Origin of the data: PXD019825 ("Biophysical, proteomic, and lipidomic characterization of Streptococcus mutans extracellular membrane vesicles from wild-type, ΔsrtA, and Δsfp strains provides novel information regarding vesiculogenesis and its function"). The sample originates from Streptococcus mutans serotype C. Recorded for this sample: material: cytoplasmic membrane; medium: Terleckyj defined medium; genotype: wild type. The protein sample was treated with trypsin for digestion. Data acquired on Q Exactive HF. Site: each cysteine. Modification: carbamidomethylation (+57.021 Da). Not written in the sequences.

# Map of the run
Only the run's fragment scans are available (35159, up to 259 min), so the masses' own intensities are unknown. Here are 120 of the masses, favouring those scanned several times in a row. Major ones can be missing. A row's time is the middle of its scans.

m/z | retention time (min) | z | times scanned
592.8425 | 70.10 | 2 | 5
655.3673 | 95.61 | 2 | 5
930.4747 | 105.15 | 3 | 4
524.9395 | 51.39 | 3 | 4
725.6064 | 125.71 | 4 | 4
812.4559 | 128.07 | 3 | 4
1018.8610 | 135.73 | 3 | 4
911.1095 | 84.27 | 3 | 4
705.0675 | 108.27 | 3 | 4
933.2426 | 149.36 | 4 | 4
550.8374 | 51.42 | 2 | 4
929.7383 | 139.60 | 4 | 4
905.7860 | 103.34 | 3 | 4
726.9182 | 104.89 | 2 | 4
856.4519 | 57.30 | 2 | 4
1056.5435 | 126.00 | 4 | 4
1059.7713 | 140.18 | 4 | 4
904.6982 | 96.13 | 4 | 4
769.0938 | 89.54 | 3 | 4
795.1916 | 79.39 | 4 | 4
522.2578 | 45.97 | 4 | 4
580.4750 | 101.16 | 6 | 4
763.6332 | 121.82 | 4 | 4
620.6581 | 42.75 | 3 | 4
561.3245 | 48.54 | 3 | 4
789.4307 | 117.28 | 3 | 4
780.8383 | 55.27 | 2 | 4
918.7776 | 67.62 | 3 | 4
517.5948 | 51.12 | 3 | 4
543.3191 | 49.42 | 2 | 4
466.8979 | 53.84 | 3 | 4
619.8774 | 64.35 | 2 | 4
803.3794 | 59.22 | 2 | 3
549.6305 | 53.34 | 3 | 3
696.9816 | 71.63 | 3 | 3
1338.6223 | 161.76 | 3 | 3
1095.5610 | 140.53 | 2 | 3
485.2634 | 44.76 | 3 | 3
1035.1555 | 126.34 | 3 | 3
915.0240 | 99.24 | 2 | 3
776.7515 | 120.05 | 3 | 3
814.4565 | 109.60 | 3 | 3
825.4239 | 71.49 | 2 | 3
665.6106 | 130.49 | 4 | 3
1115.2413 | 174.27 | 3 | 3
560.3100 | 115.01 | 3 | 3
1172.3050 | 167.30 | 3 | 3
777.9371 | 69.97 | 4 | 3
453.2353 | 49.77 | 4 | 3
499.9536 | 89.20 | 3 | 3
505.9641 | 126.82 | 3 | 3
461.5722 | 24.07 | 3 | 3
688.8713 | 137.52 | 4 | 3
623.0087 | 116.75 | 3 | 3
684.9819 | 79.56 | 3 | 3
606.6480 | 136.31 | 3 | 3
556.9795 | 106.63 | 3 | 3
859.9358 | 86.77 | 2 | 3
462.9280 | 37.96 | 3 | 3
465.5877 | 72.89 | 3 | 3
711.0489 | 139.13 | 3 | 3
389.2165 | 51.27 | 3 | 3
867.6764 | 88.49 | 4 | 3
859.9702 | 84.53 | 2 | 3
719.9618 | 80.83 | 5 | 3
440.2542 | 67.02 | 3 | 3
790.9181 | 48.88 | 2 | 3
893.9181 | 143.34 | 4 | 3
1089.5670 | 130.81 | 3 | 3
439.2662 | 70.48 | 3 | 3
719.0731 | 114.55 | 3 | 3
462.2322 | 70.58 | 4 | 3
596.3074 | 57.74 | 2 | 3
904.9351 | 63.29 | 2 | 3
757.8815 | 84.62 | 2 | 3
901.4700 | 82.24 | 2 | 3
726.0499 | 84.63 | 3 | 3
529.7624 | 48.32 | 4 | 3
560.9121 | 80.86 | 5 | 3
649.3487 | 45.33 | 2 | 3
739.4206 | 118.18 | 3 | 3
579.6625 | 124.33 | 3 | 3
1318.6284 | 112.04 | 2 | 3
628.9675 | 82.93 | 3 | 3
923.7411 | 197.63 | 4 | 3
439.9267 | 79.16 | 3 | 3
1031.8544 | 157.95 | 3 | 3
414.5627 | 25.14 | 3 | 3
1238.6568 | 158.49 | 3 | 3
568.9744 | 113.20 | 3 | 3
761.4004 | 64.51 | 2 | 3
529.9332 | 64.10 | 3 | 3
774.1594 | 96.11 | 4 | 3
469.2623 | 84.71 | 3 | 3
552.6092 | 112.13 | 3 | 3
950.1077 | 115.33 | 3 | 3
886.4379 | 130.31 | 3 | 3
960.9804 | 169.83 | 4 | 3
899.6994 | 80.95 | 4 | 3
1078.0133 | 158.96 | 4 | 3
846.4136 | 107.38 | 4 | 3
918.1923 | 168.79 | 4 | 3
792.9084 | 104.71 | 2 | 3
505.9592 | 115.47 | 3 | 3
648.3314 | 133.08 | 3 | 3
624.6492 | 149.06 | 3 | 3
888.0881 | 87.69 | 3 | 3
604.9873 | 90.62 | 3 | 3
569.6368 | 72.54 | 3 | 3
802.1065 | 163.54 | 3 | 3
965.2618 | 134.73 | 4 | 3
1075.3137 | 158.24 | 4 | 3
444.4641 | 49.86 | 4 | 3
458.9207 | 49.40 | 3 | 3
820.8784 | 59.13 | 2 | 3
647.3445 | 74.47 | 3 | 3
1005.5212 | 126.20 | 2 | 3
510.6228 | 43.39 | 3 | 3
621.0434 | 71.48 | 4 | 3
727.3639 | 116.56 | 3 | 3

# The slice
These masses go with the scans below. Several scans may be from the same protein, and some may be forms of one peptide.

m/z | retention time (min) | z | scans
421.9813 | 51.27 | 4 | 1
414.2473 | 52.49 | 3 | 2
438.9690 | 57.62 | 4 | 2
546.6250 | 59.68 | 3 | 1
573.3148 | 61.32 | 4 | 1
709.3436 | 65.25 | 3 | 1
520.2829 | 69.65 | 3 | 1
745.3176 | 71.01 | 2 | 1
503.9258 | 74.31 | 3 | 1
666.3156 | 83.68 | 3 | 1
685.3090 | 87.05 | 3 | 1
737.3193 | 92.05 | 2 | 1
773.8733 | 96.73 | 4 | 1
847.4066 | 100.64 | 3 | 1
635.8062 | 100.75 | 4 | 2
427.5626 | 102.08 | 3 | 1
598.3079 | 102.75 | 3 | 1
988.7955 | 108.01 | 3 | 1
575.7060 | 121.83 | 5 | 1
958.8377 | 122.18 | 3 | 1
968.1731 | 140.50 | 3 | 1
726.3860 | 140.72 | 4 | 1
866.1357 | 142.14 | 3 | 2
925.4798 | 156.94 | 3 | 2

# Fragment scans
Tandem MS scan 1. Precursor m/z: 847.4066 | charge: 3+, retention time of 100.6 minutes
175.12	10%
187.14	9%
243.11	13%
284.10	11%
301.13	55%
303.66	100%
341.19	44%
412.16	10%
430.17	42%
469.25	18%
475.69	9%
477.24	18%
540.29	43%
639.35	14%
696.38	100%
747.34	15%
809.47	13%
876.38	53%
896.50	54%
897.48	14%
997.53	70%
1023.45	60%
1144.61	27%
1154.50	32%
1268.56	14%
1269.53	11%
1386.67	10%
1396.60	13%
Peak assignments: y3 = 341.19, y5 = 469.25, y6 = 540.29, y7 = 639.35, y8 = 696.38, y9 = 809.47, y10 = 896.50, y11 = 997.53, y12 = 1144.61, b2 = 301.13, b3 = 430.17, b6 = 747.34, b7 = 876.38, b8 = 1023.45, b9 = 1154.50, b10 = 1268.56, b11 = 1396.60, b3-H2O = 412.16, int(NQ) = 243.11
Peptide: YHEFLGEFMNQFTSLGVAGAHGK - 99%
Protein: UDP-N-acetylmuramate--L-alanine ligase (murC, Q8DSP4)

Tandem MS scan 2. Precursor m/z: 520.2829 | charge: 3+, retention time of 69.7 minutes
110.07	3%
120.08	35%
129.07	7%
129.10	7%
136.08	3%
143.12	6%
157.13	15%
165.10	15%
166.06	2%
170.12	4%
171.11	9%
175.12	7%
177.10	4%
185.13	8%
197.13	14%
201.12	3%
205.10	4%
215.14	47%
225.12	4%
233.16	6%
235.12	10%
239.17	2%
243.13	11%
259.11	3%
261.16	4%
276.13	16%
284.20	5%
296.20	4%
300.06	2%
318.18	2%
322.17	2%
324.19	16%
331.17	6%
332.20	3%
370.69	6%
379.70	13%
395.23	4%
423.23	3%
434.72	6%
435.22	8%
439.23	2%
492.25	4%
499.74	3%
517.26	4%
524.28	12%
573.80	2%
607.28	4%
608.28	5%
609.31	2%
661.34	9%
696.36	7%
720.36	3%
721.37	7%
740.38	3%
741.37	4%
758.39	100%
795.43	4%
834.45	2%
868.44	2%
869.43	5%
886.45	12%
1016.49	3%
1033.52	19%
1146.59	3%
Peak assignments: y1 = 175.12, y3 = 423.23, y4 = 524.28, y5 = 661.34, y5 2+ = 331.17, y6 = 758.39, y6 2+ = 379.70, y7 = 886.45, y8 = 1033.52, y8 2+ = 517.26, y9 = 1146.59, y9 2+ = 573.80, b2 = 243.13, y5-H2O 2+ = 322.17, y6-H2O = 740.38, y6-NH3 = 741.37, y6-H2O 2+ = 370.69, y7-H2O = 868.44, y7-NH3 = 869.43, y7-H2O 2+ = 434.72, y7-NH3 2+ = 435.22, y8-NH3 = 1016.49, b2-H2O = 225.12, b3-H2O = 324.19, b4-H2O = 395.23, a2 = 215.14, int(VA-CO) = 143.12, int(AI-CO) = 157.13, int(VA) = 171.11, int(AI) = 185.13, int(IF-CO) = 233.16, int(PH) = 235.12, int(IF) = 261.16, int(FQ) = 276.13, int(IVA) = 284.20, int(AIF) = 332.20, H immonium = 110.07, F immonium = 120.08
Peptide: EIVAIFQPHTFTR - 99%
Protein: UDP-N-acetylmuramate--L-alanine ligase (murC, Q8DSP4)
Further peaks fit a co-eluting peptide: GFLLDGYPR (2+), giving b2 = 205.10, b3 = 318.18, y4 = 492.25, y5 = 607.28, y6 = 720.36

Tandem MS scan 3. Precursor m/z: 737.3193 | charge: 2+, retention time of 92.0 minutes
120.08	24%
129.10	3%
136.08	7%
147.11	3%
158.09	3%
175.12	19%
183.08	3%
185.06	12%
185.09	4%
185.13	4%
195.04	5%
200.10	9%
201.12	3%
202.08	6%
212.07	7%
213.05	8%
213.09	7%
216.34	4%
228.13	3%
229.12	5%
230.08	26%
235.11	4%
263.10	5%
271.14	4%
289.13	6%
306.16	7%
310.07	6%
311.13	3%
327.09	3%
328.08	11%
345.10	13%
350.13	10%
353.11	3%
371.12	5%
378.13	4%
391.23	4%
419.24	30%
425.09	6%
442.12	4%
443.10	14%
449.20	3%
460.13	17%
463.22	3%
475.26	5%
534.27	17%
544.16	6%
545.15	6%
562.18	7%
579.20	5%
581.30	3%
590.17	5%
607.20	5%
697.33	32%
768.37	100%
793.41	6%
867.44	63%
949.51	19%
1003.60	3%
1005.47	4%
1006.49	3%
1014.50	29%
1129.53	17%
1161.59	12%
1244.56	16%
Peak assignments: y1 = 175.12, y2 = 306.16, y3 = 419.24, y4 = 534.27, y5 = 697.33, y6 = 768.37, y7 = 867.44, y8 = 1014.50, y9 = 1129.53, y10 = 1244.56, b2 = 230.08, b3 = 345.10, b4 = 460.13, b5 = 607.20, y1-NH3 = 158.09, y2-NH3 = 289.13, b2-H2O = 212.07, b2-NH3 = 213.05, b3-H2O = 327.09, b3-NH3 = 328.08, b4-H2O = 442.12, b4-NH3 = 443.10, b5-NH3 = 590.17, a2 = 202.08, a5 = 579.20, int(DI-CO) = 201.12, int(DI) = 229.12, int(AY) = 235.11, int(DF) = 263.10, int(AYD) = 350.13, int(DDF) = 378.13, int(VAYD) = 449.20, int(AYDI) = 463.22, F immonium = 120.08, Y immonium = 136.08
Peptide: DNDDFVAYDIMR - 99%
Protein: UDP-N-acetylmuramate--L-alanine ligase (murC, Q8DSP4)

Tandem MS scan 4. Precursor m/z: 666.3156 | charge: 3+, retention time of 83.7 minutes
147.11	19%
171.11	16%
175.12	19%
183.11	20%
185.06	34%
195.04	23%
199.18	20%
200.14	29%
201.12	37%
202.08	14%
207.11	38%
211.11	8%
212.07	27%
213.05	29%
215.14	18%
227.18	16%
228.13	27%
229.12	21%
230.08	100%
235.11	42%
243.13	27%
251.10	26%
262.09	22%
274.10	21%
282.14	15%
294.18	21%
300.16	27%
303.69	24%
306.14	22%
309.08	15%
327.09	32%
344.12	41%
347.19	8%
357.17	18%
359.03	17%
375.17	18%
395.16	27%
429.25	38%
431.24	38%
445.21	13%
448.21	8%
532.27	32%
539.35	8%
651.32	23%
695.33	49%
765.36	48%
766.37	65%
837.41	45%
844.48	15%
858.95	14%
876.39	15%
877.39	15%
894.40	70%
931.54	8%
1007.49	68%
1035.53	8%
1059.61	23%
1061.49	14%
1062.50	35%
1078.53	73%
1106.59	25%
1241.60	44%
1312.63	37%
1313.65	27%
Peak assignments: y1 = 147.11, y2 = 294.18, y3 = 431.24, y5 = 651.32, y6 = 765.36, y7 = 894.40, y8 = 1007.49, y9 = 1078.53, y10 = 1241.60, y11 = 1312.63, b2 = 230.08, b3 = 344.12, y7-H2O = 876.39, y7-NH3 = 877.39, y9-NH3 = 1061.49, b2-H2O = 212.07, b2-NH3 = 213.05, b3-NH3 = 327.09, a2 = 202.08, int(NI-CO) = 200.14, int(EV-CO) = 201.12, int(AY-CO) = 207.11, int(EV-H2O) = 211.11, int(IE-CO) = 215.14, int(NI) = 228.13, int(EV) = 229.12, int(AY) = 235.11, int(IE) = 243.13, int(EVA-H2O) = 282.14, int(EVA) = 300.16, int(AYA) = 306.14, int(NIE) = 357.17
Peptide: DNNIEVAYALENGYHFK - 99%
Protein: UDP-N-acetylmuramate--L-alanine ligase (murC, Q8DSP4)
Further peaks fit a co-eluting peptide: IGYNLELSGDVAAYGQAEK (3+), giving b2 = 171.11, y3 = 347.19, y5 = 532.27, y6 = 695.33, y7 = 766.37, y8 = 837.41, b10 = 1062.50

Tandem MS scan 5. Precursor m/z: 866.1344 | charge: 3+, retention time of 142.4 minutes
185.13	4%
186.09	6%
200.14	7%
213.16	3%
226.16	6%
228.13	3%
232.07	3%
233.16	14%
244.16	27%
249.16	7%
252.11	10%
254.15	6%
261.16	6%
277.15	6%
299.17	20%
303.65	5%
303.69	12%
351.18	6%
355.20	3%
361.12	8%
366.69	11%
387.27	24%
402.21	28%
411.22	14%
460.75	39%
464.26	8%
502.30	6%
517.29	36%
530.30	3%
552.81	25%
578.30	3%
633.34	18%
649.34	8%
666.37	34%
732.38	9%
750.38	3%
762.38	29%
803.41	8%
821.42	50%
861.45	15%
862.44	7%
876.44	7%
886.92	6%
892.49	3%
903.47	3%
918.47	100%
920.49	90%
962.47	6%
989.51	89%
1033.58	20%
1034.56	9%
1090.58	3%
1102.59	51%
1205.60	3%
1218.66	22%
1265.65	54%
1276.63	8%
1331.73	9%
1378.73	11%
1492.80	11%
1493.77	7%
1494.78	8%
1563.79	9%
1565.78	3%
Peak assignments: y3 = 387.27, y4 = 502.30, y5 = 633.34, y6 = 762.38, y7 = 861.45, y8 = 918.47, y9 = 989.51, y10 = 1102.59, y11 = 1265.65, y12 = 1378.73, y13 = 1492.80, b2 = 252.11, b3 = 351.18, b4 = 464.26, b5 = 578.30, b6 = 649.34, b7 = 750.38, b8 = 821.42, b8 2+ = 411.22, b9 = 920.49, b9 2+ = 460.75, b10 = 1033.58, b10 2+ = 517.29, b11 2+ = 552.81, b12 = 1218.66, b13 = 1331.73, b13 2+ = 666.37, b7-H2O = 732.38, b7-H2O 2+ = 366.69, b8-H2O = 803.41, b8-H2O 2+ = 402.21, b9-NH3 = 903.47, int(IA) = 185.13, int(NA) = 186.09, int(LN-CO) = 200.14, int(VL) = 213.16, int(LN) = 228.13, int(LY-CO) = 249.16, int(LY) = 277.15, int(LNA) = 299.17
Peptide: HNVLNATAVIANLYIAGVEMDLVR - 99%
Protein: UDP-N-acetylmuramate--L-alanine ligase (murC, Q8DSP4)

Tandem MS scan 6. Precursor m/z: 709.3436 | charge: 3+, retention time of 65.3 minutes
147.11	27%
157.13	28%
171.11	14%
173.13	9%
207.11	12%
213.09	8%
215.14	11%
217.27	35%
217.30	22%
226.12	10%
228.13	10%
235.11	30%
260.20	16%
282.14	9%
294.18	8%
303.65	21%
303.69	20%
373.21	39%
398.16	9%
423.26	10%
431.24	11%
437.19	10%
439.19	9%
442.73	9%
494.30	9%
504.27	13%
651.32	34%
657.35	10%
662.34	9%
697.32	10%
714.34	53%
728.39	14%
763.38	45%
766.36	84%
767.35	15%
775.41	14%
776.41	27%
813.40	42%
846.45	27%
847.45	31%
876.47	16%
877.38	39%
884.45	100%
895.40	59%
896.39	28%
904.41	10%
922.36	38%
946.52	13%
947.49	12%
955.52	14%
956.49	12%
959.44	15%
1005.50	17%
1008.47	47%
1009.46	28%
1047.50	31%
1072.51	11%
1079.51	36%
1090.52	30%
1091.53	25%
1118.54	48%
Compared with scan 4, the neutral mass is about 129.08 Da heavier. The peaks in common include scan 4's y1, y2, y3 and y5.
Peak assignments: y1 = 147.11, y2 = 294.18, y3 = 431.24, y5 = 651.32, y6 = 766.36, y7 = 895.40, y8 = 1008.47, y9 = 1079.51, b6 = 714.34, b7 = 813.40, b8 = 884.45, b8 2+ = 442.73, b9 = 1047.50, b10 = 1118.54, y7-H2O = 877.38, y7-H2O 2+ = 439.19, b2-H2O = 226.12, b6-NH3 = 697.32, int(VA) = 171.11, int(AY-CO) = 207.11, int(NI) = 228.13, int(AY) = 235.11
Peptide: KDNNIEVAYALEN[Deamidated]GYHFK - 98%
Protein: UDP-N-acetylmuramate--L-alanine ligase (murC, Q8DSP4)

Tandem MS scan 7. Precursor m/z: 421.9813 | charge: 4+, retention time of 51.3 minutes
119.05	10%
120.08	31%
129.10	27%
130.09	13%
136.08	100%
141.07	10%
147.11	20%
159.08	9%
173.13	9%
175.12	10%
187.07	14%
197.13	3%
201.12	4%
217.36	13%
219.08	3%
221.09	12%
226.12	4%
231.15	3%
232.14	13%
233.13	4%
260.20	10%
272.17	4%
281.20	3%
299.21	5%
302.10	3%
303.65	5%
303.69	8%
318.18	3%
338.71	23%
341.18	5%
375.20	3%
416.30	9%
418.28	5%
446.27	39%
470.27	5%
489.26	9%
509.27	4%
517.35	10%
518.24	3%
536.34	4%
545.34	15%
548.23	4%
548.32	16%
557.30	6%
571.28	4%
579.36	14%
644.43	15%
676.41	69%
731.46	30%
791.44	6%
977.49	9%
Peak assignments: y1 = 147.11, y3 = 416.30, y4 = 579.36, y5 = 676.41, y5 2+ = 338.71, y6 = 791.44, y8 2+ = 489.26, b3 = 299.21, b4 = 446.27, b5 = 545.34, y1-H2O = 129.10, y1-NH3 = 130.09, b3-H2O = 281.20, a4 = 418.28, a5 = 517.35, int(GE-CO) = 159.08, int(GE) = 187.07, int(YG) = 221.09, int(GED) = 302.10, int(GLF) = 318.18, F immonium = 120.08, Y immonium = 136.08
Peptide: KGLFVYGEDPYLRK - 99%
Protein: UDP-N-acetylmuramate--L-alanine ligase (murC, Q8DSP4)

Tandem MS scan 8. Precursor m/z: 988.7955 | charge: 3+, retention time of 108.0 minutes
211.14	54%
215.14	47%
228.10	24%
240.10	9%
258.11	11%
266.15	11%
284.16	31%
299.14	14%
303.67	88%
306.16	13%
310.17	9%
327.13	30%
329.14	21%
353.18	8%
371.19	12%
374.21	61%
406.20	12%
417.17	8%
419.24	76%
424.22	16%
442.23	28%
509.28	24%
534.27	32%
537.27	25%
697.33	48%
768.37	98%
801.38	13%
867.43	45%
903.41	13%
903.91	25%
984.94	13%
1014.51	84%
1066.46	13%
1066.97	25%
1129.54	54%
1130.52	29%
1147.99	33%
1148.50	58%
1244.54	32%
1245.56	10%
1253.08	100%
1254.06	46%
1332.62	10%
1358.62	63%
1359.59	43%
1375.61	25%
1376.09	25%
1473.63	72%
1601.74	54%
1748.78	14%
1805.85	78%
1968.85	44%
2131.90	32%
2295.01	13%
Against scan 3, this peptide measures about 1490.74 Da heavier. Recurring here: that scan's y3, y4, y5, y6, y7, y8, y9 and y10.
Peak assignments: y2 = 306.16, y3 = 419.24, y4 = 534.27, y5 = 697.33, y6 = 768.37, y7 = 867.43, y8 = 1014.51, y9 = 1129.54, y10 = 1244.54, y11 = 1358.62, y12 = 1473.63, y13 = 1601.74, y13 2+ = 801.38, y14 = 1748.78, y15 = 1805.85, y15 2+ = 903.41, y16 = 1968.85, y16 2+ = 984.94, y17 2+ = 1066.46, y18 = 2295.01, y18 2+ = 1147.99, y20 2+ = 1253.08, y23 2+ = 1375.61, b2 = 215.14, b3-H2O = 284.16, b4-H2O = 371.19, b5-H2O = 442.23, int(PI) = 211.14, int(YY-CO) = 299.14, int(YY) = 327.13, int(PIY) = 374.21, int(PIYY) = 537.27, y15 2+ isotope = 903.91, y17 2+ isotope = 1066.97, y18 2+ isotope = 1148.50
Peptide: LTSSAPIYYYGFKDNDDFVAYDIMR - 99%
Protein: UDP-N-acetylmuramate--L-alanine ligase (murC, Q8DSP4)

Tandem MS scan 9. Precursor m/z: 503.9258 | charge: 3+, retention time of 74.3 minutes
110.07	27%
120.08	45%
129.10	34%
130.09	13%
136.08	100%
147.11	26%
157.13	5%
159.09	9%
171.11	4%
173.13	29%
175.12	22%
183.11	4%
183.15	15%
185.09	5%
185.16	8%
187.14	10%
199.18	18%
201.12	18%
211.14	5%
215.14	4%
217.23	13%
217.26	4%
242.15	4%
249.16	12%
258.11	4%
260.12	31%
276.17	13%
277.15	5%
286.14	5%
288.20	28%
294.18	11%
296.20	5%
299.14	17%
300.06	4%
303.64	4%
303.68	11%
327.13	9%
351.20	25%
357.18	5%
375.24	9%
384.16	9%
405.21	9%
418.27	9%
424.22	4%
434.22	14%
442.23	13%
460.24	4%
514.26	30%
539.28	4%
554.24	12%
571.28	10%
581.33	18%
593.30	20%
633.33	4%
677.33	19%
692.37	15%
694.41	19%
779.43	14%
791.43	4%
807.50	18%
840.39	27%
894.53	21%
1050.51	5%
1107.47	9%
Peak assignments: y1 = 147.11, y2 = 294.18, y3 = 351.20, y4 = 514.26, y5 = 677.33, y6 = 840.39, y8 = 1050.51, b2 = 215.14, b5 = 460.24, y1-H2O = 129.10, y1-NH3 = 130.09, y2-NH3 = 277.15, b5-H2O = 442.23, b6-H2O = 539.28, a2 = 187.14, int(YYG) = 384.16, F immonium = 120.08, Y immonium = 136.08
Peptide: LTSSAPIYYYGFK - 99%
Protein: UDP-N-acetylmuramate--L-alanine ligase (murC, Q8DSP4)

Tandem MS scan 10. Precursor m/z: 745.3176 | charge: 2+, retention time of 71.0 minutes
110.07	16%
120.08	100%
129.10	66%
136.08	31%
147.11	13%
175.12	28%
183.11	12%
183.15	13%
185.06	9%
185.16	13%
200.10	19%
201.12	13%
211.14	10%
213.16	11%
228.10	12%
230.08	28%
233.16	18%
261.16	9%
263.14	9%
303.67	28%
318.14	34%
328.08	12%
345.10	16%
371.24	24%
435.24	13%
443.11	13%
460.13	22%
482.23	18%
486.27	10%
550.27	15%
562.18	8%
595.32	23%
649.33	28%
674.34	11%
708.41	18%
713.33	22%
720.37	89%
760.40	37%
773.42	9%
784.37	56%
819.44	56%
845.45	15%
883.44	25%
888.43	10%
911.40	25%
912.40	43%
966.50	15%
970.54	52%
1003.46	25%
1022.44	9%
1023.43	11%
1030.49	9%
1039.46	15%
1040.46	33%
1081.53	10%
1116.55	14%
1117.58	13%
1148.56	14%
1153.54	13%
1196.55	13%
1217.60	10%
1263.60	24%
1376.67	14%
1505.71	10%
Relative to scan 3, the neutral mass is about 16.00 Da heavier. Recurring here: scan 3's b2, b3, b4 and y1. Shifted by that mass: scan 3's y3 to 435.24, y4 to 550.27, y5 to 713.33, y6 to 784.37, y7 to 883.44.
Peak assignments: y1 = 175.12, y3 = 435.24, y4 = 550.27, y5 = 713.33, y6 = 784.37, y7 = 883.44, y8 = 1030.49, b2 = 230.08, b3 = 345.10, b4 = 460.13, y3-CH4SO = 371.24, y4-CH4SO = 486.27, y5-CH4SO = 649.33, y6-CH4SO = 720.37, y7-CH4SO = 819.44, y8-CH4SO = 966.50, y9-CH4SO = 1081.53, y10-CH4SO = 1196.55, b3-NH3 = 328.08, b4-NH3 = 443.11, F immonium = 120.08, Y immonium = 136.08
Peptide: DNDDFVAYDIM[Oxidation]R - 99%
Protein: UDP-N-acetylmuramate--L-alanine ligase (murC, Q8DSP4)

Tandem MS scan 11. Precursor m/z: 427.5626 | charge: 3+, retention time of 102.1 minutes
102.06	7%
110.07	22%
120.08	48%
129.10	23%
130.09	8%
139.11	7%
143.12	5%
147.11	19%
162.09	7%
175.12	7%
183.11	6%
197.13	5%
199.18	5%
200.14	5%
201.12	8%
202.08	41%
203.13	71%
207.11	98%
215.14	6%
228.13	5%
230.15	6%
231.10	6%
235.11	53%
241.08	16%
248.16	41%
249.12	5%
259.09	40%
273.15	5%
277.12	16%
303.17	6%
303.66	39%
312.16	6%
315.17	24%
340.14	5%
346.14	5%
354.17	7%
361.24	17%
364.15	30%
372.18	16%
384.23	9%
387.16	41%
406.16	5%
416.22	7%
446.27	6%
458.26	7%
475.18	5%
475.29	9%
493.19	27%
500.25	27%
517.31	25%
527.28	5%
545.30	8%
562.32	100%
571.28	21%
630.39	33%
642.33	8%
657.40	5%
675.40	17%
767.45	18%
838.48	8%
Peak assignments: y1 = 147.11, y2 = 248.16, y3 = 361.24, y4 = 475.29, y5 = 562.32, y6 = 675.40, b2 = 235.11, b3 = 364.15, b4 = 493.19, y1-H2O = 129.10, y1-NH3 = 130.09, y2-H2O = 230.15, y4-NH3 = 458.26, y5-NH3 = 545.30, y5-NH3 2+ = 273.15, y6-H2O = 657.40, b3-H2O = 346.14, b4-H2O = 475.18, a2 = 207.11, int(LS-H2O) = 183.11, int(LT-H2O) = 197.13, int(NL-CO) = 200.14, int(LS) = 201.12, int(SN) = 202.08, int(LT) = 215.14, int(NL) = 228.13, int(EE-CO) = 231.10, int(EE-H2O) = 241.08, int(FE-CO) = 249.12, int(EE) = 259.09, int(FE) = 277.12, int(LSN) = 315.17, int(EEL-H2O) = 354.17, int(EEL) = 372.18, int(FEE) = 406.16, int(SNLT) = 416.22, E immonium = 102.06, F immonium = 120.08
Peptide: SFEELLSNLTK - 99%
Protein: UDP-N-acetylmuramate--L-alanine ligase (murC, Q8DSP4)
Further peaks fit a co-eluting peptide: RDDLAAVMAHLAASLR (4+), giving y1 = 175.12, b3 = 387.16, y4 = 446.27, b4 = 500.25, y5 = 517.31, b5 = 571.28, y6 = 630.39, y7 = 767.45, y8 = 838.48

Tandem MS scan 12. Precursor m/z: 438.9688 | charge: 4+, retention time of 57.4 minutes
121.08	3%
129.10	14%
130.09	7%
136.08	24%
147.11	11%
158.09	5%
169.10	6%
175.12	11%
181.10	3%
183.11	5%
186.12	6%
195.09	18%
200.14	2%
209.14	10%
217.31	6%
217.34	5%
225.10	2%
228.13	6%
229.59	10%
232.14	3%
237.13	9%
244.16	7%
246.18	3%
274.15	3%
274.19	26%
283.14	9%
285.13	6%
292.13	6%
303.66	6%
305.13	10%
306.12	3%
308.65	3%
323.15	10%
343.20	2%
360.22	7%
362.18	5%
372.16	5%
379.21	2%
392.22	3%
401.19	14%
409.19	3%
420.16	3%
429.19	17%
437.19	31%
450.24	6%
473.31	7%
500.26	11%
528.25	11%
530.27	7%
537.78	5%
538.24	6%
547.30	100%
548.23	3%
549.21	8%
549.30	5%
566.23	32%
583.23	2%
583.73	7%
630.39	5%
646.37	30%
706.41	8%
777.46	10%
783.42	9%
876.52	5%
Peak assignments: y1 = 175.12, y2 = 232.14, y3 = 379.21, y4 = 450.24, y5 = 547.30, y5 2+ = 274.15, y6 = 646.37, y7 = 783.42, y7 2+ = 392.22, y10 2+ = 537.78, b2 = 195.09, b3 = 323.15, b4 = 437.19, b5 = 566.23, y1-NH3 = 158.09, y3-NH3 = 362.18, y5-NH3 = 530.27, y9-H2O 2+ = 500.26, b3-H2O = 305.13, b3-NH3 = 306.12, b4-NH3 = 420.16, b5-NH3 = 549.21, a4 = 409.19, a5 = 538.24, int(PA) = 169.10, int(HV-CO) = 209.14, int(HV) = 237.13, int(FH) = 285.13, int(GSF) = 292.13, int(SFH) = 372.16, int(GSFH) = 429.19
Peptide: HGQNELGSFHVPAFGR - 99%
Protein: UDP-N-acetylmuramate--L-alanine ligase (murC, Q8DSP4)

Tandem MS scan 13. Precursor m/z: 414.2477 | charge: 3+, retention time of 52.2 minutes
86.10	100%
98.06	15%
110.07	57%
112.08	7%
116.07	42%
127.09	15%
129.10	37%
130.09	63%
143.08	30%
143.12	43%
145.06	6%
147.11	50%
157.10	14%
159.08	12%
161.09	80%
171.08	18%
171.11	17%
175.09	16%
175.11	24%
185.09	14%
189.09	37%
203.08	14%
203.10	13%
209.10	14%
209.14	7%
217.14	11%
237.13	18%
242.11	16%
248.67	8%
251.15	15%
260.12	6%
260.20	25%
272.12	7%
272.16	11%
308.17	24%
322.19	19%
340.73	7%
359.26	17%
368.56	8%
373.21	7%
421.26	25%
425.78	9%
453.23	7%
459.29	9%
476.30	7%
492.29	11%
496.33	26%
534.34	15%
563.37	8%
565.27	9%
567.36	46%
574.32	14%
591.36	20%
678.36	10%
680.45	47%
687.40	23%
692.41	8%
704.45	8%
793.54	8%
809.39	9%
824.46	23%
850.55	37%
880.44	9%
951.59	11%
Peak assignments: y1 = 147.11, y2 = 260.20, y3 = 359.26, y4 = 496.33, y4 2+ = 248.67, y5 = 567.36, y6 = 680.45, y6 2+ = 340.73, y8 = 850.55, y8 2+ = 425.78, y9 = 951.59, y9 2+ = 476.30, b2 = 189.09, y1-H2O = 129.10, y1-NH3 = 130.09, b2-H2O = 171.08, b3-H2O = 272.12, a2 = 161.09, int(TG) = 159.08, int(TT-CO) = 175.11, int(TT-H2O) = 185.09, int(TT) = 203.10, int(AH) = 209.10, int(HV-CO) = 209.14, int(HV) = 237.13, int(TTG-H2O) = 242.11, int(TTG) = 260.12, int(TGL) = 272.16, int(AHV) = 308.17, int(LAH) = 322.19, int(TTGL) = 373.21, int(LAHV) = 421.26, L/I immonium = 86.10, H immonium = 110.07
Peptide: TSTTGLLAHVLK - 99%
Protein: UDP-N-acetylmuramate--L-alanine ligase (murC, Q8DSP4)
Further peaks fit a co-eluting peptide: VAMIHLDQALK (3+), giving b2 = 171.11, y4 = 459.29, y5 = 574.32, y6 = 687.40, y7 = 824.46

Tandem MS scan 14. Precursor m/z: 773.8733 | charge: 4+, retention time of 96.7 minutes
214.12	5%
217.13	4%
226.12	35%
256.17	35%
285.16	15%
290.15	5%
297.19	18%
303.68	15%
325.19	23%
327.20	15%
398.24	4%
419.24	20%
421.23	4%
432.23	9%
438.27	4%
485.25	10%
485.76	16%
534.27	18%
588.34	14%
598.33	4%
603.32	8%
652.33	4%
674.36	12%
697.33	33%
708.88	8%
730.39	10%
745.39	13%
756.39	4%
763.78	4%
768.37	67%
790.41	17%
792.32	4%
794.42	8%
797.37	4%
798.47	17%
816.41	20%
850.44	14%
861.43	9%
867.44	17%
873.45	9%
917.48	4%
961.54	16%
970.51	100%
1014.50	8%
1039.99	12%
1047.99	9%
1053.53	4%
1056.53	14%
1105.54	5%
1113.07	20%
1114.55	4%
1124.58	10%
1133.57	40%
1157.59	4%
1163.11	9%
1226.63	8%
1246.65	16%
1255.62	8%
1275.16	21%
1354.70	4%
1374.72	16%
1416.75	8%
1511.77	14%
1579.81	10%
Compared with scan 8, the neutral mass is about 128.10 Da heavier. Recurring here: that scan's y3, y4, y5, y6, y7 and y8.
Peak assignments: y3 = 419.24, y4 = 534.27, y5 = 697.33, y6 = 768.37, y7 = 867.44, y8 = 1014.50, b6 = 588.34, b8 = 798.47, b9 = 961.54, b10 = 1124.58, b18 2+ = 1039.99
Peptide: KLTSSAPIYYYGFKDNDDFVAYDIMR - 90%
Protein: UDP-N-acetylmuramate--L-alanine ligase (murC, Q8DSP4)
Further peaks fit a co-eluting peptide: AAIAAFPGAVLEDDIKHQIYPQAANAVGSR (4+), giving b3 = 256.17, b4 = 327.20, y6 = 603.32, y7 = 674.36, y9 = 873.45, y10 = 970.51, y11 = 1133.57, y12 = 1246.65, y13 = 1374.72, y14 = 1511.77

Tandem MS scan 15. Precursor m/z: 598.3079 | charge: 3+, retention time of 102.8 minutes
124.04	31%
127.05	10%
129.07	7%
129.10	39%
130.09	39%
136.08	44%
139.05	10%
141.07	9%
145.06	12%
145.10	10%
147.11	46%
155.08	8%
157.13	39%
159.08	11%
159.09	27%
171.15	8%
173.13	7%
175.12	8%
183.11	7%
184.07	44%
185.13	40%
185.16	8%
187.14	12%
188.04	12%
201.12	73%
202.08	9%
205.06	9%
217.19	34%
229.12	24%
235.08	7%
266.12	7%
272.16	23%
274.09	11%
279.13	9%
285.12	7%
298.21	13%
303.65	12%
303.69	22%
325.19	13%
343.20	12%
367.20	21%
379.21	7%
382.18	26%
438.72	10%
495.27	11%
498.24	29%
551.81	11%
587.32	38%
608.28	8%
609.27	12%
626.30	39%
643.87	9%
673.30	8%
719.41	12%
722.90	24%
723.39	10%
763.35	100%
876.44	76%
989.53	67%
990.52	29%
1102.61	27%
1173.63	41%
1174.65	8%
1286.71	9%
Peak assignments: y1 = 147.11, y3 = 367.20, y4 = 498.24, y5 = 626.30, y6 = 763.35, y6 2+ = 382.18, y7 = 876.44, y7 2+ = 438.72, y8 = 989.53, y8 2+ = 495.27, y9 = 1102.61, y9 2+ = 551.81, y10 2+ = 587.32, y11 2+ = 643.87, y13 2+ = 722.90, b2 = 145.06, b3 = 202.08, y1-H2O = 129.10, y1-NH3 = 130.09, y5-NH3 = 609.27, b2-H2O = 127.05, b3-H2O = 184.07, b4-CH4SO = 285.12, b8-H2O = 673.30, int(SA-H2O) = 141.07, int(AL-CO) = 157.13, int(SA) = 159.08, int(AL) = 185.13, int(GM[Oxidation]) = 205.06, int(M[Oxidation]S) = 235.08, int(HQ) = 266.12, int(SAL) = 272.16, int(LAL) = 298.21, int(SALA) = 343.20, int(LHQ) = 379.21, Y immonium = 136.08
Peptide: GSGM[Oxidation]SALALLLHQMGYK - 99%
Protein: UDP-N-acetylmuramate--L-alanine ligase (murC, Q8DSP4)

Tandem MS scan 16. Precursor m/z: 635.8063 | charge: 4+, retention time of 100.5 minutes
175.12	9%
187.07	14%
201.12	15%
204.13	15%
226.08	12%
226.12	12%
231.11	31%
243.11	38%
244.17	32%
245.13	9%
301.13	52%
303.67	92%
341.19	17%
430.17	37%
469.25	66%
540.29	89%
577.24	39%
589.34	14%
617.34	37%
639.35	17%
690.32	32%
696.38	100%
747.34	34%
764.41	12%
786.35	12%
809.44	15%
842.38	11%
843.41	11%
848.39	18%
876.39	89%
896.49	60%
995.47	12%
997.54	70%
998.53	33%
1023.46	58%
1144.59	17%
The same neutral mass as scan 1, in a different charge state and at about the same time. The peaks in common include that scan's b8, y3, y5, y6, y7, y8, y10 and y11.
Peak assignments: y2 = 204.13, y3 = 341.19, y5 = 469.25, y6 = 540.29, y7 = 639.35, y8 = 696.38, y10 = 896.49, y11 = 997.54, b2 = 301.13, b3 = 430.17, b4 = 577.24, b5 = 690.32, b6 = 747.34, b7 = 876.39, b8 = 1023.46, a7 = 848.39, a8 = 995.47, int(GE) = 187.07, int(SL) = 201.12, int(NQ) = 243.11
Peptide: YHEFLGEFMNQFTSLGVAGAHGK - 99%
Protein: UDP-N-acetylmuramate--L-alanine ligase (murC, Q8DSP4)

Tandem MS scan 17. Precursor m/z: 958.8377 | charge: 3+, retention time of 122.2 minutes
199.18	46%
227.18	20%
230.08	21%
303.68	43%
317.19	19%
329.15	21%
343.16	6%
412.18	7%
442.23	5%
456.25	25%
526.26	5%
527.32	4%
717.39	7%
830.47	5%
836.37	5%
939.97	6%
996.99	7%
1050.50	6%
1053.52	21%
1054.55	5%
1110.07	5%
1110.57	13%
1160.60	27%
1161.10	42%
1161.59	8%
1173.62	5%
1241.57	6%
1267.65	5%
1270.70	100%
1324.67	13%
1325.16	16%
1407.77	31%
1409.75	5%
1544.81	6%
Peak assignments: y3 = 317.19, y7 = 717.39, y8 = 830.47, y12 = 1270.70, y13 = 1407.77, y14 = 1544.81, y18 2+ = 996.99, y19 2+ = 1053.52, y20 2+ = 1110.07, y21 2+ = 1160.60, y23 2+ = 1267.65, y24 2+ = 1324.67, b2 = 227.18, b4 = 456.25, a2 = 199.18, int(ND) = 230.08, int(NDV) = 329.15, int(IND) = 343.16, int(INDV) = 442.23, y21 2+ isotope = 1161.10
Peptide: LINDVTIIDDFAHHPTEIIATLDAAR - 99%
Protein: UDP-N-acetylmuramate--L-alanine ligase (murC, Q8DSP4)

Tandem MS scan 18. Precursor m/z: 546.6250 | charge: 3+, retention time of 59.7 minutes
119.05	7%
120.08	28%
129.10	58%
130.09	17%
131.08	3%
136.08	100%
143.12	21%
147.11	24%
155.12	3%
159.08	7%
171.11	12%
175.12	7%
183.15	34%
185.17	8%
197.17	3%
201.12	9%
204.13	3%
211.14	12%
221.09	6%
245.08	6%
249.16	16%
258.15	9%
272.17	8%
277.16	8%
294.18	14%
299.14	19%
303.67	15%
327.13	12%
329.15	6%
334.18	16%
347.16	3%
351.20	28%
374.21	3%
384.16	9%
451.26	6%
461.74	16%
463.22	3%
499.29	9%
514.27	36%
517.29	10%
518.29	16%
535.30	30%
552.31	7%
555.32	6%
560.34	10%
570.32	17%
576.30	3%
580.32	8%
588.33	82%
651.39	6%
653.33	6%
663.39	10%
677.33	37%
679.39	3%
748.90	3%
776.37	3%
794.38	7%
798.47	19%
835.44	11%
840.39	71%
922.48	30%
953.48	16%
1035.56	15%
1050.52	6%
Compared with scan 9, this peptide measures about 128.10 Da heavier. Recurring here: that scan's y1, y2, y3, y4, y5 and y6. Shifted by that mass: that scan's b5 to 588.33 (b6 here).
Peak assignments: y1 = 147.11, y2 = 294.18, y3 = 351.20, y4 = 514.27, y5 = 677.33, y6 = 840.39, y7 = 953.48, b5 = 517.29, b6 = 588.33, b8 = 798.47, y1-H2O = 129.10, y1-NH3 = 130.09, y2-NH3 = 277.16, y3-NH3 = 334.18, b5-H2O = 499.29, b6-H2O = 570.32, a6 = 560.34, int(SA-CO) = 131.08, int(SA) = 159.08, int(PI-CO) = 183.15, int(PI) = 211.14, int(YG) = 221.09, int(YY-CO) = 299.14, int(YY) = 327.13, int(TSSA) = 347.16, int(PIY) = 374.21, int(YYG) = 384.16, F immonium = 120.08, Y immonium = 136.08
Peptide: KLTSSAPIYYYGFK - 99%
Protein: UDP-N-acetylmuramate--L-alanine ligase (murC, Q8DSP4)
Further peaks fit a co-eluting peptide: IYGLEADESAVLSGDKPGPHK (4+), giving y5 = 535.30, b5 = 576.30, y6 = 663.39, y8 = 835.44, y9 = 922.48, y10 = 1035.56

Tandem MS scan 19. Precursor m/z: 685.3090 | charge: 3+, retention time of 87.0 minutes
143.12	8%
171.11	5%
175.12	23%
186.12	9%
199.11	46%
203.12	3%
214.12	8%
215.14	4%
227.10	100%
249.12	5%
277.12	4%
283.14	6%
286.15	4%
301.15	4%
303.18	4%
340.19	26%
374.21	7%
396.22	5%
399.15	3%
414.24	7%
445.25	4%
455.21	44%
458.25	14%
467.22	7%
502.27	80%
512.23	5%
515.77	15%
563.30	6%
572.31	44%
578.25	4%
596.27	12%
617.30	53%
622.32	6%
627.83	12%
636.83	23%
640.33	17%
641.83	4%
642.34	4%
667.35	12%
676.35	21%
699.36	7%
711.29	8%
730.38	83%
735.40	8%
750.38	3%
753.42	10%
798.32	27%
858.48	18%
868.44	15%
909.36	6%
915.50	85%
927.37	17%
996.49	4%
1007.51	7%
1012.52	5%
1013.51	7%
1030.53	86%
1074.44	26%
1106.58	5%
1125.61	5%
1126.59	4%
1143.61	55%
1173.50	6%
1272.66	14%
Peak assignments: y1 = 175.12, y3 = 467.22, y4 = 596.27, y5 = 711.29, y6 = 798.32, y7 = 927.37, y8 = 1074.44, y9 = 1173.50, b2 = 171.11, y2-H2O = 286.15, y4-H2O = 578.25, y7-H2O = 909.36, a2 = 143.12
Peptide: GLANSQYFVFESDEYER - 90%
Protein: UDP-N-acetylmuramate--L-alanine ligase (murC, Q8DSP4)

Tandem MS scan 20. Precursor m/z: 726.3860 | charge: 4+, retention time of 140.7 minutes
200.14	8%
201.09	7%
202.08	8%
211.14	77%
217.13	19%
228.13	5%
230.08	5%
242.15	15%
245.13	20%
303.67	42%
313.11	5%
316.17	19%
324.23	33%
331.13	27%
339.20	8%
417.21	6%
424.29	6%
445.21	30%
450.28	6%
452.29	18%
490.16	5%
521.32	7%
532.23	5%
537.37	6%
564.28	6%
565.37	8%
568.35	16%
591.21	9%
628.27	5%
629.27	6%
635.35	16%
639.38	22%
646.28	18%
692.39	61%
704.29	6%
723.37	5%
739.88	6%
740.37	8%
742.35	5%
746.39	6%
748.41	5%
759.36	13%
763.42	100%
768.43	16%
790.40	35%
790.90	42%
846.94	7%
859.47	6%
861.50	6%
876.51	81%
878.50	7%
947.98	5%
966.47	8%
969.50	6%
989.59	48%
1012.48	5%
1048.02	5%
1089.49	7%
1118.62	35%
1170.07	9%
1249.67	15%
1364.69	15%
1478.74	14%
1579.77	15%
Peak assignments: y3 = 450.28, y4 = 521.32, y6 = 692.39, y7 = 763.42, y8 = 876.51, y9 = 989.59, y10 = 1118.62, y11 = 1249.67, y12 = 1364.69, y13 = 1478.74, y13 2+ = 739.88, y14 = 1579.77, y14 2+ = 790.40, y15 2+ = 846.94, b3 = 242.15, b4 = 339.20, b5 = 452.29, b6 = 565.37, y3-NH3 2+ = 217.13, y7-NH3 = 746.39, y8-NH3 = 859.47, a5 = 424.29, a6 = 537.37, int(NI-CO) = 200.14, int(AE) = 201.09, int(SN) = 202.08, int(IP) = 211.14, int(NI) = 228.13, int(ND) = 230.08, int(PF) = 245.13, int(ESN-H2O) = 313.11, int(PFA) = 316.17, int(IPI) = 324.23, int(ESN) = 331.13, int(PFAE) = 445.21, int(NDME) = 490.16, int(PILPF) = 568.35, int(PILPFA) = 639.38, int(PFAESN) = 646.28, y14 2+ isotope = 790.90
Peptide: AGIPILPFAESNITNDMEIIAGNAFRK - 99%
Protein: UDP-N-acetylmuramate--L-alanine ligase (murC, Q8DSP4)

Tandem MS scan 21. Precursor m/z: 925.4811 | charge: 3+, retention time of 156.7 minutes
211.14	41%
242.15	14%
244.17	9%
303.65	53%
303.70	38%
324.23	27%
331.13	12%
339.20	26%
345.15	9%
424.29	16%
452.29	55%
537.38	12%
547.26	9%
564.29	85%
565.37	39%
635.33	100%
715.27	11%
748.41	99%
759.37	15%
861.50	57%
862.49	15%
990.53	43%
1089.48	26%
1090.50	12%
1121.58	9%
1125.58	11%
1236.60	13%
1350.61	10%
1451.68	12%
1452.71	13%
Compared with scan 20, the neutral mass is about 128.09 Da lighter. Shared peaks include scan 20's b3, b4, b5 and b6. Moved by the same mass: scan 20's y6 to 564.29 (y5 here), y7 to 635.33 (y6 here), y8 to 748.41 (y7 here), y9 to 861.50 (y8 here), y10 to 990.53 (y9 here).
Peak assignments: y5 = 564.29, y6 = 635.33, y7 = 748.41, y8 = 861.50, y9 = 990.53, y10 = 1121.58, y11 = 1236.60, b3 = 242.15, b4 = 339.20, b5 = 452.29, b6 = 565.37, y5-NH3 = 547.26, a5 = 424.29, a6 = 537.38, int(IP) = 211.14, int(IPI) = 324.23, int(ESN) = 331.13
Peptide: AGIPILPFAESNITNDMEIIAGNAFR - 90%
Protein: UDP-N-acetylmuramate--L-alanine ligase (murC, Q8DSP4)

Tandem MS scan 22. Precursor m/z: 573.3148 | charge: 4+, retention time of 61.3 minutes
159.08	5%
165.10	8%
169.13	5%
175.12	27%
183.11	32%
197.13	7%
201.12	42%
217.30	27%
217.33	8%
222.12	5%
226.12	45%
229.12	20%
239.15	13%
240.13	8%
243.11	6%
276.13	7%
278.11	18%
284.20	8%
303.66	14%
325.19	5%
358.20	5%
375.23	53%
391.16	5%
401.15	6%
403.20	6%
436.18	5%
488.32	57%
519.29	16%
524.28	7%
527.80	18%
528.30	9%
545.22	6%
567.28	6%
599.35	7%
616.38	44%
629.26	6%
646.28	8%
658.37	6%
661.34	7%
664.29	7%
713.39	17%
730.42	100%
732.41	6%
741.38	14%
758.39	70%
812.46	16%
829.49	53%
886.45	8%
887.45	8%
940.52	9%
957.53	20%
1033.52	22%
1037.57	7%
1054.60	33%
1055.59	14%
Relative to scan 2, the neutral mass is about 731.40 Da heavier. Shared peaks include scan 2's y1, y4, y5, y6, y7 and y8.
Peak assignments: y1 = 175.12, y4 = 524.28, y5 = 661.34, y6 = 758.39, y7 = 886.45, y8 = 1033.52, b2-H2O = 239.15, b2-NH3 = 240.13, b3-NH3 = 403.20, b9-H2O = 1055.59, b9-H2O 2+ = 528.30, int(IVA) = 284.20, y7 isotope = 887.45
Peptide: QKYPSKEIVAIFQPHTFTR - 90%
Protein: UDP-N-acetylmuramate--L-alanine ligase (murC, Q8DSP4)
Further peaks fit a co-eluting peptide: EVYNGTPQVNQISLR (3+), giving b2 = 229.12, y3 = 375.23, y4 = 488.32, y5 = 616.38, b6 = 664.29, y6 = 730.42, y7 = 829.49, y9 = 1054.60

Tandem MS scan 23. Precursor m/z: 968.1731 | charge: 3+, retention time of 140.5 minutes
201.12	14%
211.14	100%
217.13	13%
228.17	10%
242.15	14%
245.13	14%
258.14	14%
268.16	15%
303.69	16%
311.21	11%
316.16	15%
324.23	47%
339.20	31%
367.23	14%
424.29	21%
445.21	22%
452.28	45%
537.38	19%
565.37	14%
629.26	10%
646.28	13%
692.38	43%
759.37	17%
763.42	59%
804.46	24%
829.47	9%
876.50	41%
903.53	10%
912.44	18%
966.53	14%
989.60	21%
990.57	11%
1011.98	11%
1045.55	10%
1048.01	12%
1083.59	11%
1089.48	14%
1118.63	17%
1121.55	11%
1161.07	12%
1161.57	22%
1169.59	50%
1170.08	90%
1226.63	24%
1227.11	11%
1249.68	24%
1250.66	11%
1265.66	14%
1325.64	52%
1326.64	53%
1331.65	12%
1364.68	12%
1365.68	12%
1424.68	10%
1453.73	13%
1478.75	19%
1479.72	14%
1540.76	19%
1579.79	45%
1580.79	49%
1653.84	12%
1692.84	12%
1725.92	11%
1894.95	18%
Same neutral mass as scan 20, at another charge and at about the same time. Shared peaks include scan 20's y6, y7, y8, y9, y10, y11, y13 and y14.
Peak assignments: y6 = 692.38, y7 = 763.42, y8 = 876.50, y9 = 989.60, y10 = 1118.63, y11 = 1249.68, y13 = 1478.75, y14 = 1579.79, y18 2+ = 1011.98, y21 2+ = 1169.59, b3 = 242.15, b4 = 339.20, b5 = 452.28, b6 = 565.37, b16 = 1653.84, y3-NH3 2+ = 217.13, y21-NH3 2+ = 1161.07, a4 = 311.21, a5 = 424.29, a6 = 537.38, int(GIP) = 268.16, int(PFA) = 316.16, int(IPI) = 324.23, int(PFAE) = 445.21, int(PFAESN) = 646.28, y21-NH3 2+ isotope = 1161.57, y14 isotope = 1580.79
Peptide: AGIPILPFAESNITNDMEIIAGNAFRK - 99%
Protein: UDP-N-acetylmuramate--L-alanine ligase (murC, Q8DSP4)

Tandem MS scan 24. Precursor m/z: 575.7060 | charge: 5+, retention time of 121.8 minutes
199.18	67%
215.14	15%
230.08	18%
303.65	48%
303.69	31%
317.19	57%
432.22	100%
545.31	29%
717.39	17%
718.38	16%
Peak assignments: y3 = 317.19, y4 = 432.22, y5 = 545.31, y7 = 717.39, a2 = 199.18, int(TI) = 215.14, int(ND) = 230.08
Peptide: LINDVTIIDDFAHHPTEIIATLDAAR - 60%
Protein: UDP-N-acetylmuramate--L-alanine ligase (murC, Q8DSP4), if the peptide is right

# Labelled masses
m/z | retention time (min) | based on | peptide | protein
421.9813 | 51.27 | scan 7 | KGLFVYGEDPYLRK | murC
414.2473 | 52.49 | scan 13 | TSTTGLLAHVLK | murC
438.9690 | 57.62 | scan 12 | HGQNELGSFHVPAFGR | murC
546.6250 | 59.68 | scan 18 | KLTSSAPIYYYGFK | murC
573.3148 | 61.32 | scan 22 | QKYPSKEIVAIFQPHTFTR | murC
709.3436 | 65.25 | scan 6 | KDNNIEVAYALEN[Deamidated]GYHFK | murC
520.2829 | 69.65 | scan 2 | EIVAIFQPHTFTR | murC
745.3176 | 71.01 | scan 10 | DNDDFVAYDIM[Oxidation]R | murC
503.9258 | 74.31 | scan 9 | LTSSAPIYYYGFK | murC
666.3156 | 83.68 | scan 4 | DNNIEVAYALENGYHFK | murC
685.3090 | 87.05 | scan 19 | GLANSQYFVFESDEYER | murC
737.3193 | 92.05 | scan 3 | DNDDFVAYDIMR | murC
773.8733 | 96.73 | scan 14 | KLTSSAPIYYYGFKDNDDFVAYDIMR | murC
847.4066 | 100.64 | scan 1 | YHEFLGEFMNQFTSLGVAGAHGK | murC
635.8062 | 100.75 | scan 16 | YHEFLGEFMNQFTSLGVAGAHGK | murC
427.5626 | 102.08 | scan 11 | SFEELLSNLTK | murC
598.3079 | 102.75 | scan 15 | GSGM[Oxidation]SALALLLHQMGYK | murC
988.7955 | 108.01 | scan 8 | LTSSAPIYYYGFKDNDDFVAYDIMR | murC
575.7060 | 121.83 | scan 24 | LINDVTIIDDFAHHPTEIIATLDAAR (uncertain) | murC, if the peptide is right
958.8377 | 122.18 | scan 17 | LINDVTIIDDFAHHPTEIIATLDAAR | murC
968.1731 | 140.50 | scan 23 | AGIPILPFAESNITNDMEIIAGNAFRK | murC
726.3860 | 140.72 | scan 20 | AGIPILPFAESNITNDMEIIAGNAFRK | murC
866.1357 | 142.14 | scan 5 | HNVLNATAVIANLYIAGVEMDLVR | murC
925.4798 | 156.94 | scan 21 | AGIPILPFAESNITNDMEIIAGNAFR | murC

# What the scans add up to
- Scans 1, 2, 3, 4, 5, 6, 7, 8, 9, 10, 11, 12, 13, 14, 15, 16, 17, 18, 19, 20, 21, 22 and 23: 20 peptides of UDP-N-acetylmuramate--L-alanine ligase (murC, Q8DSP4). These scans cover residues 21-37, 56-99, 101-135, 151-167, 209-247, 258-297, 314-358 and 439-449 of its 452 residues. Scan 24 may belong here too.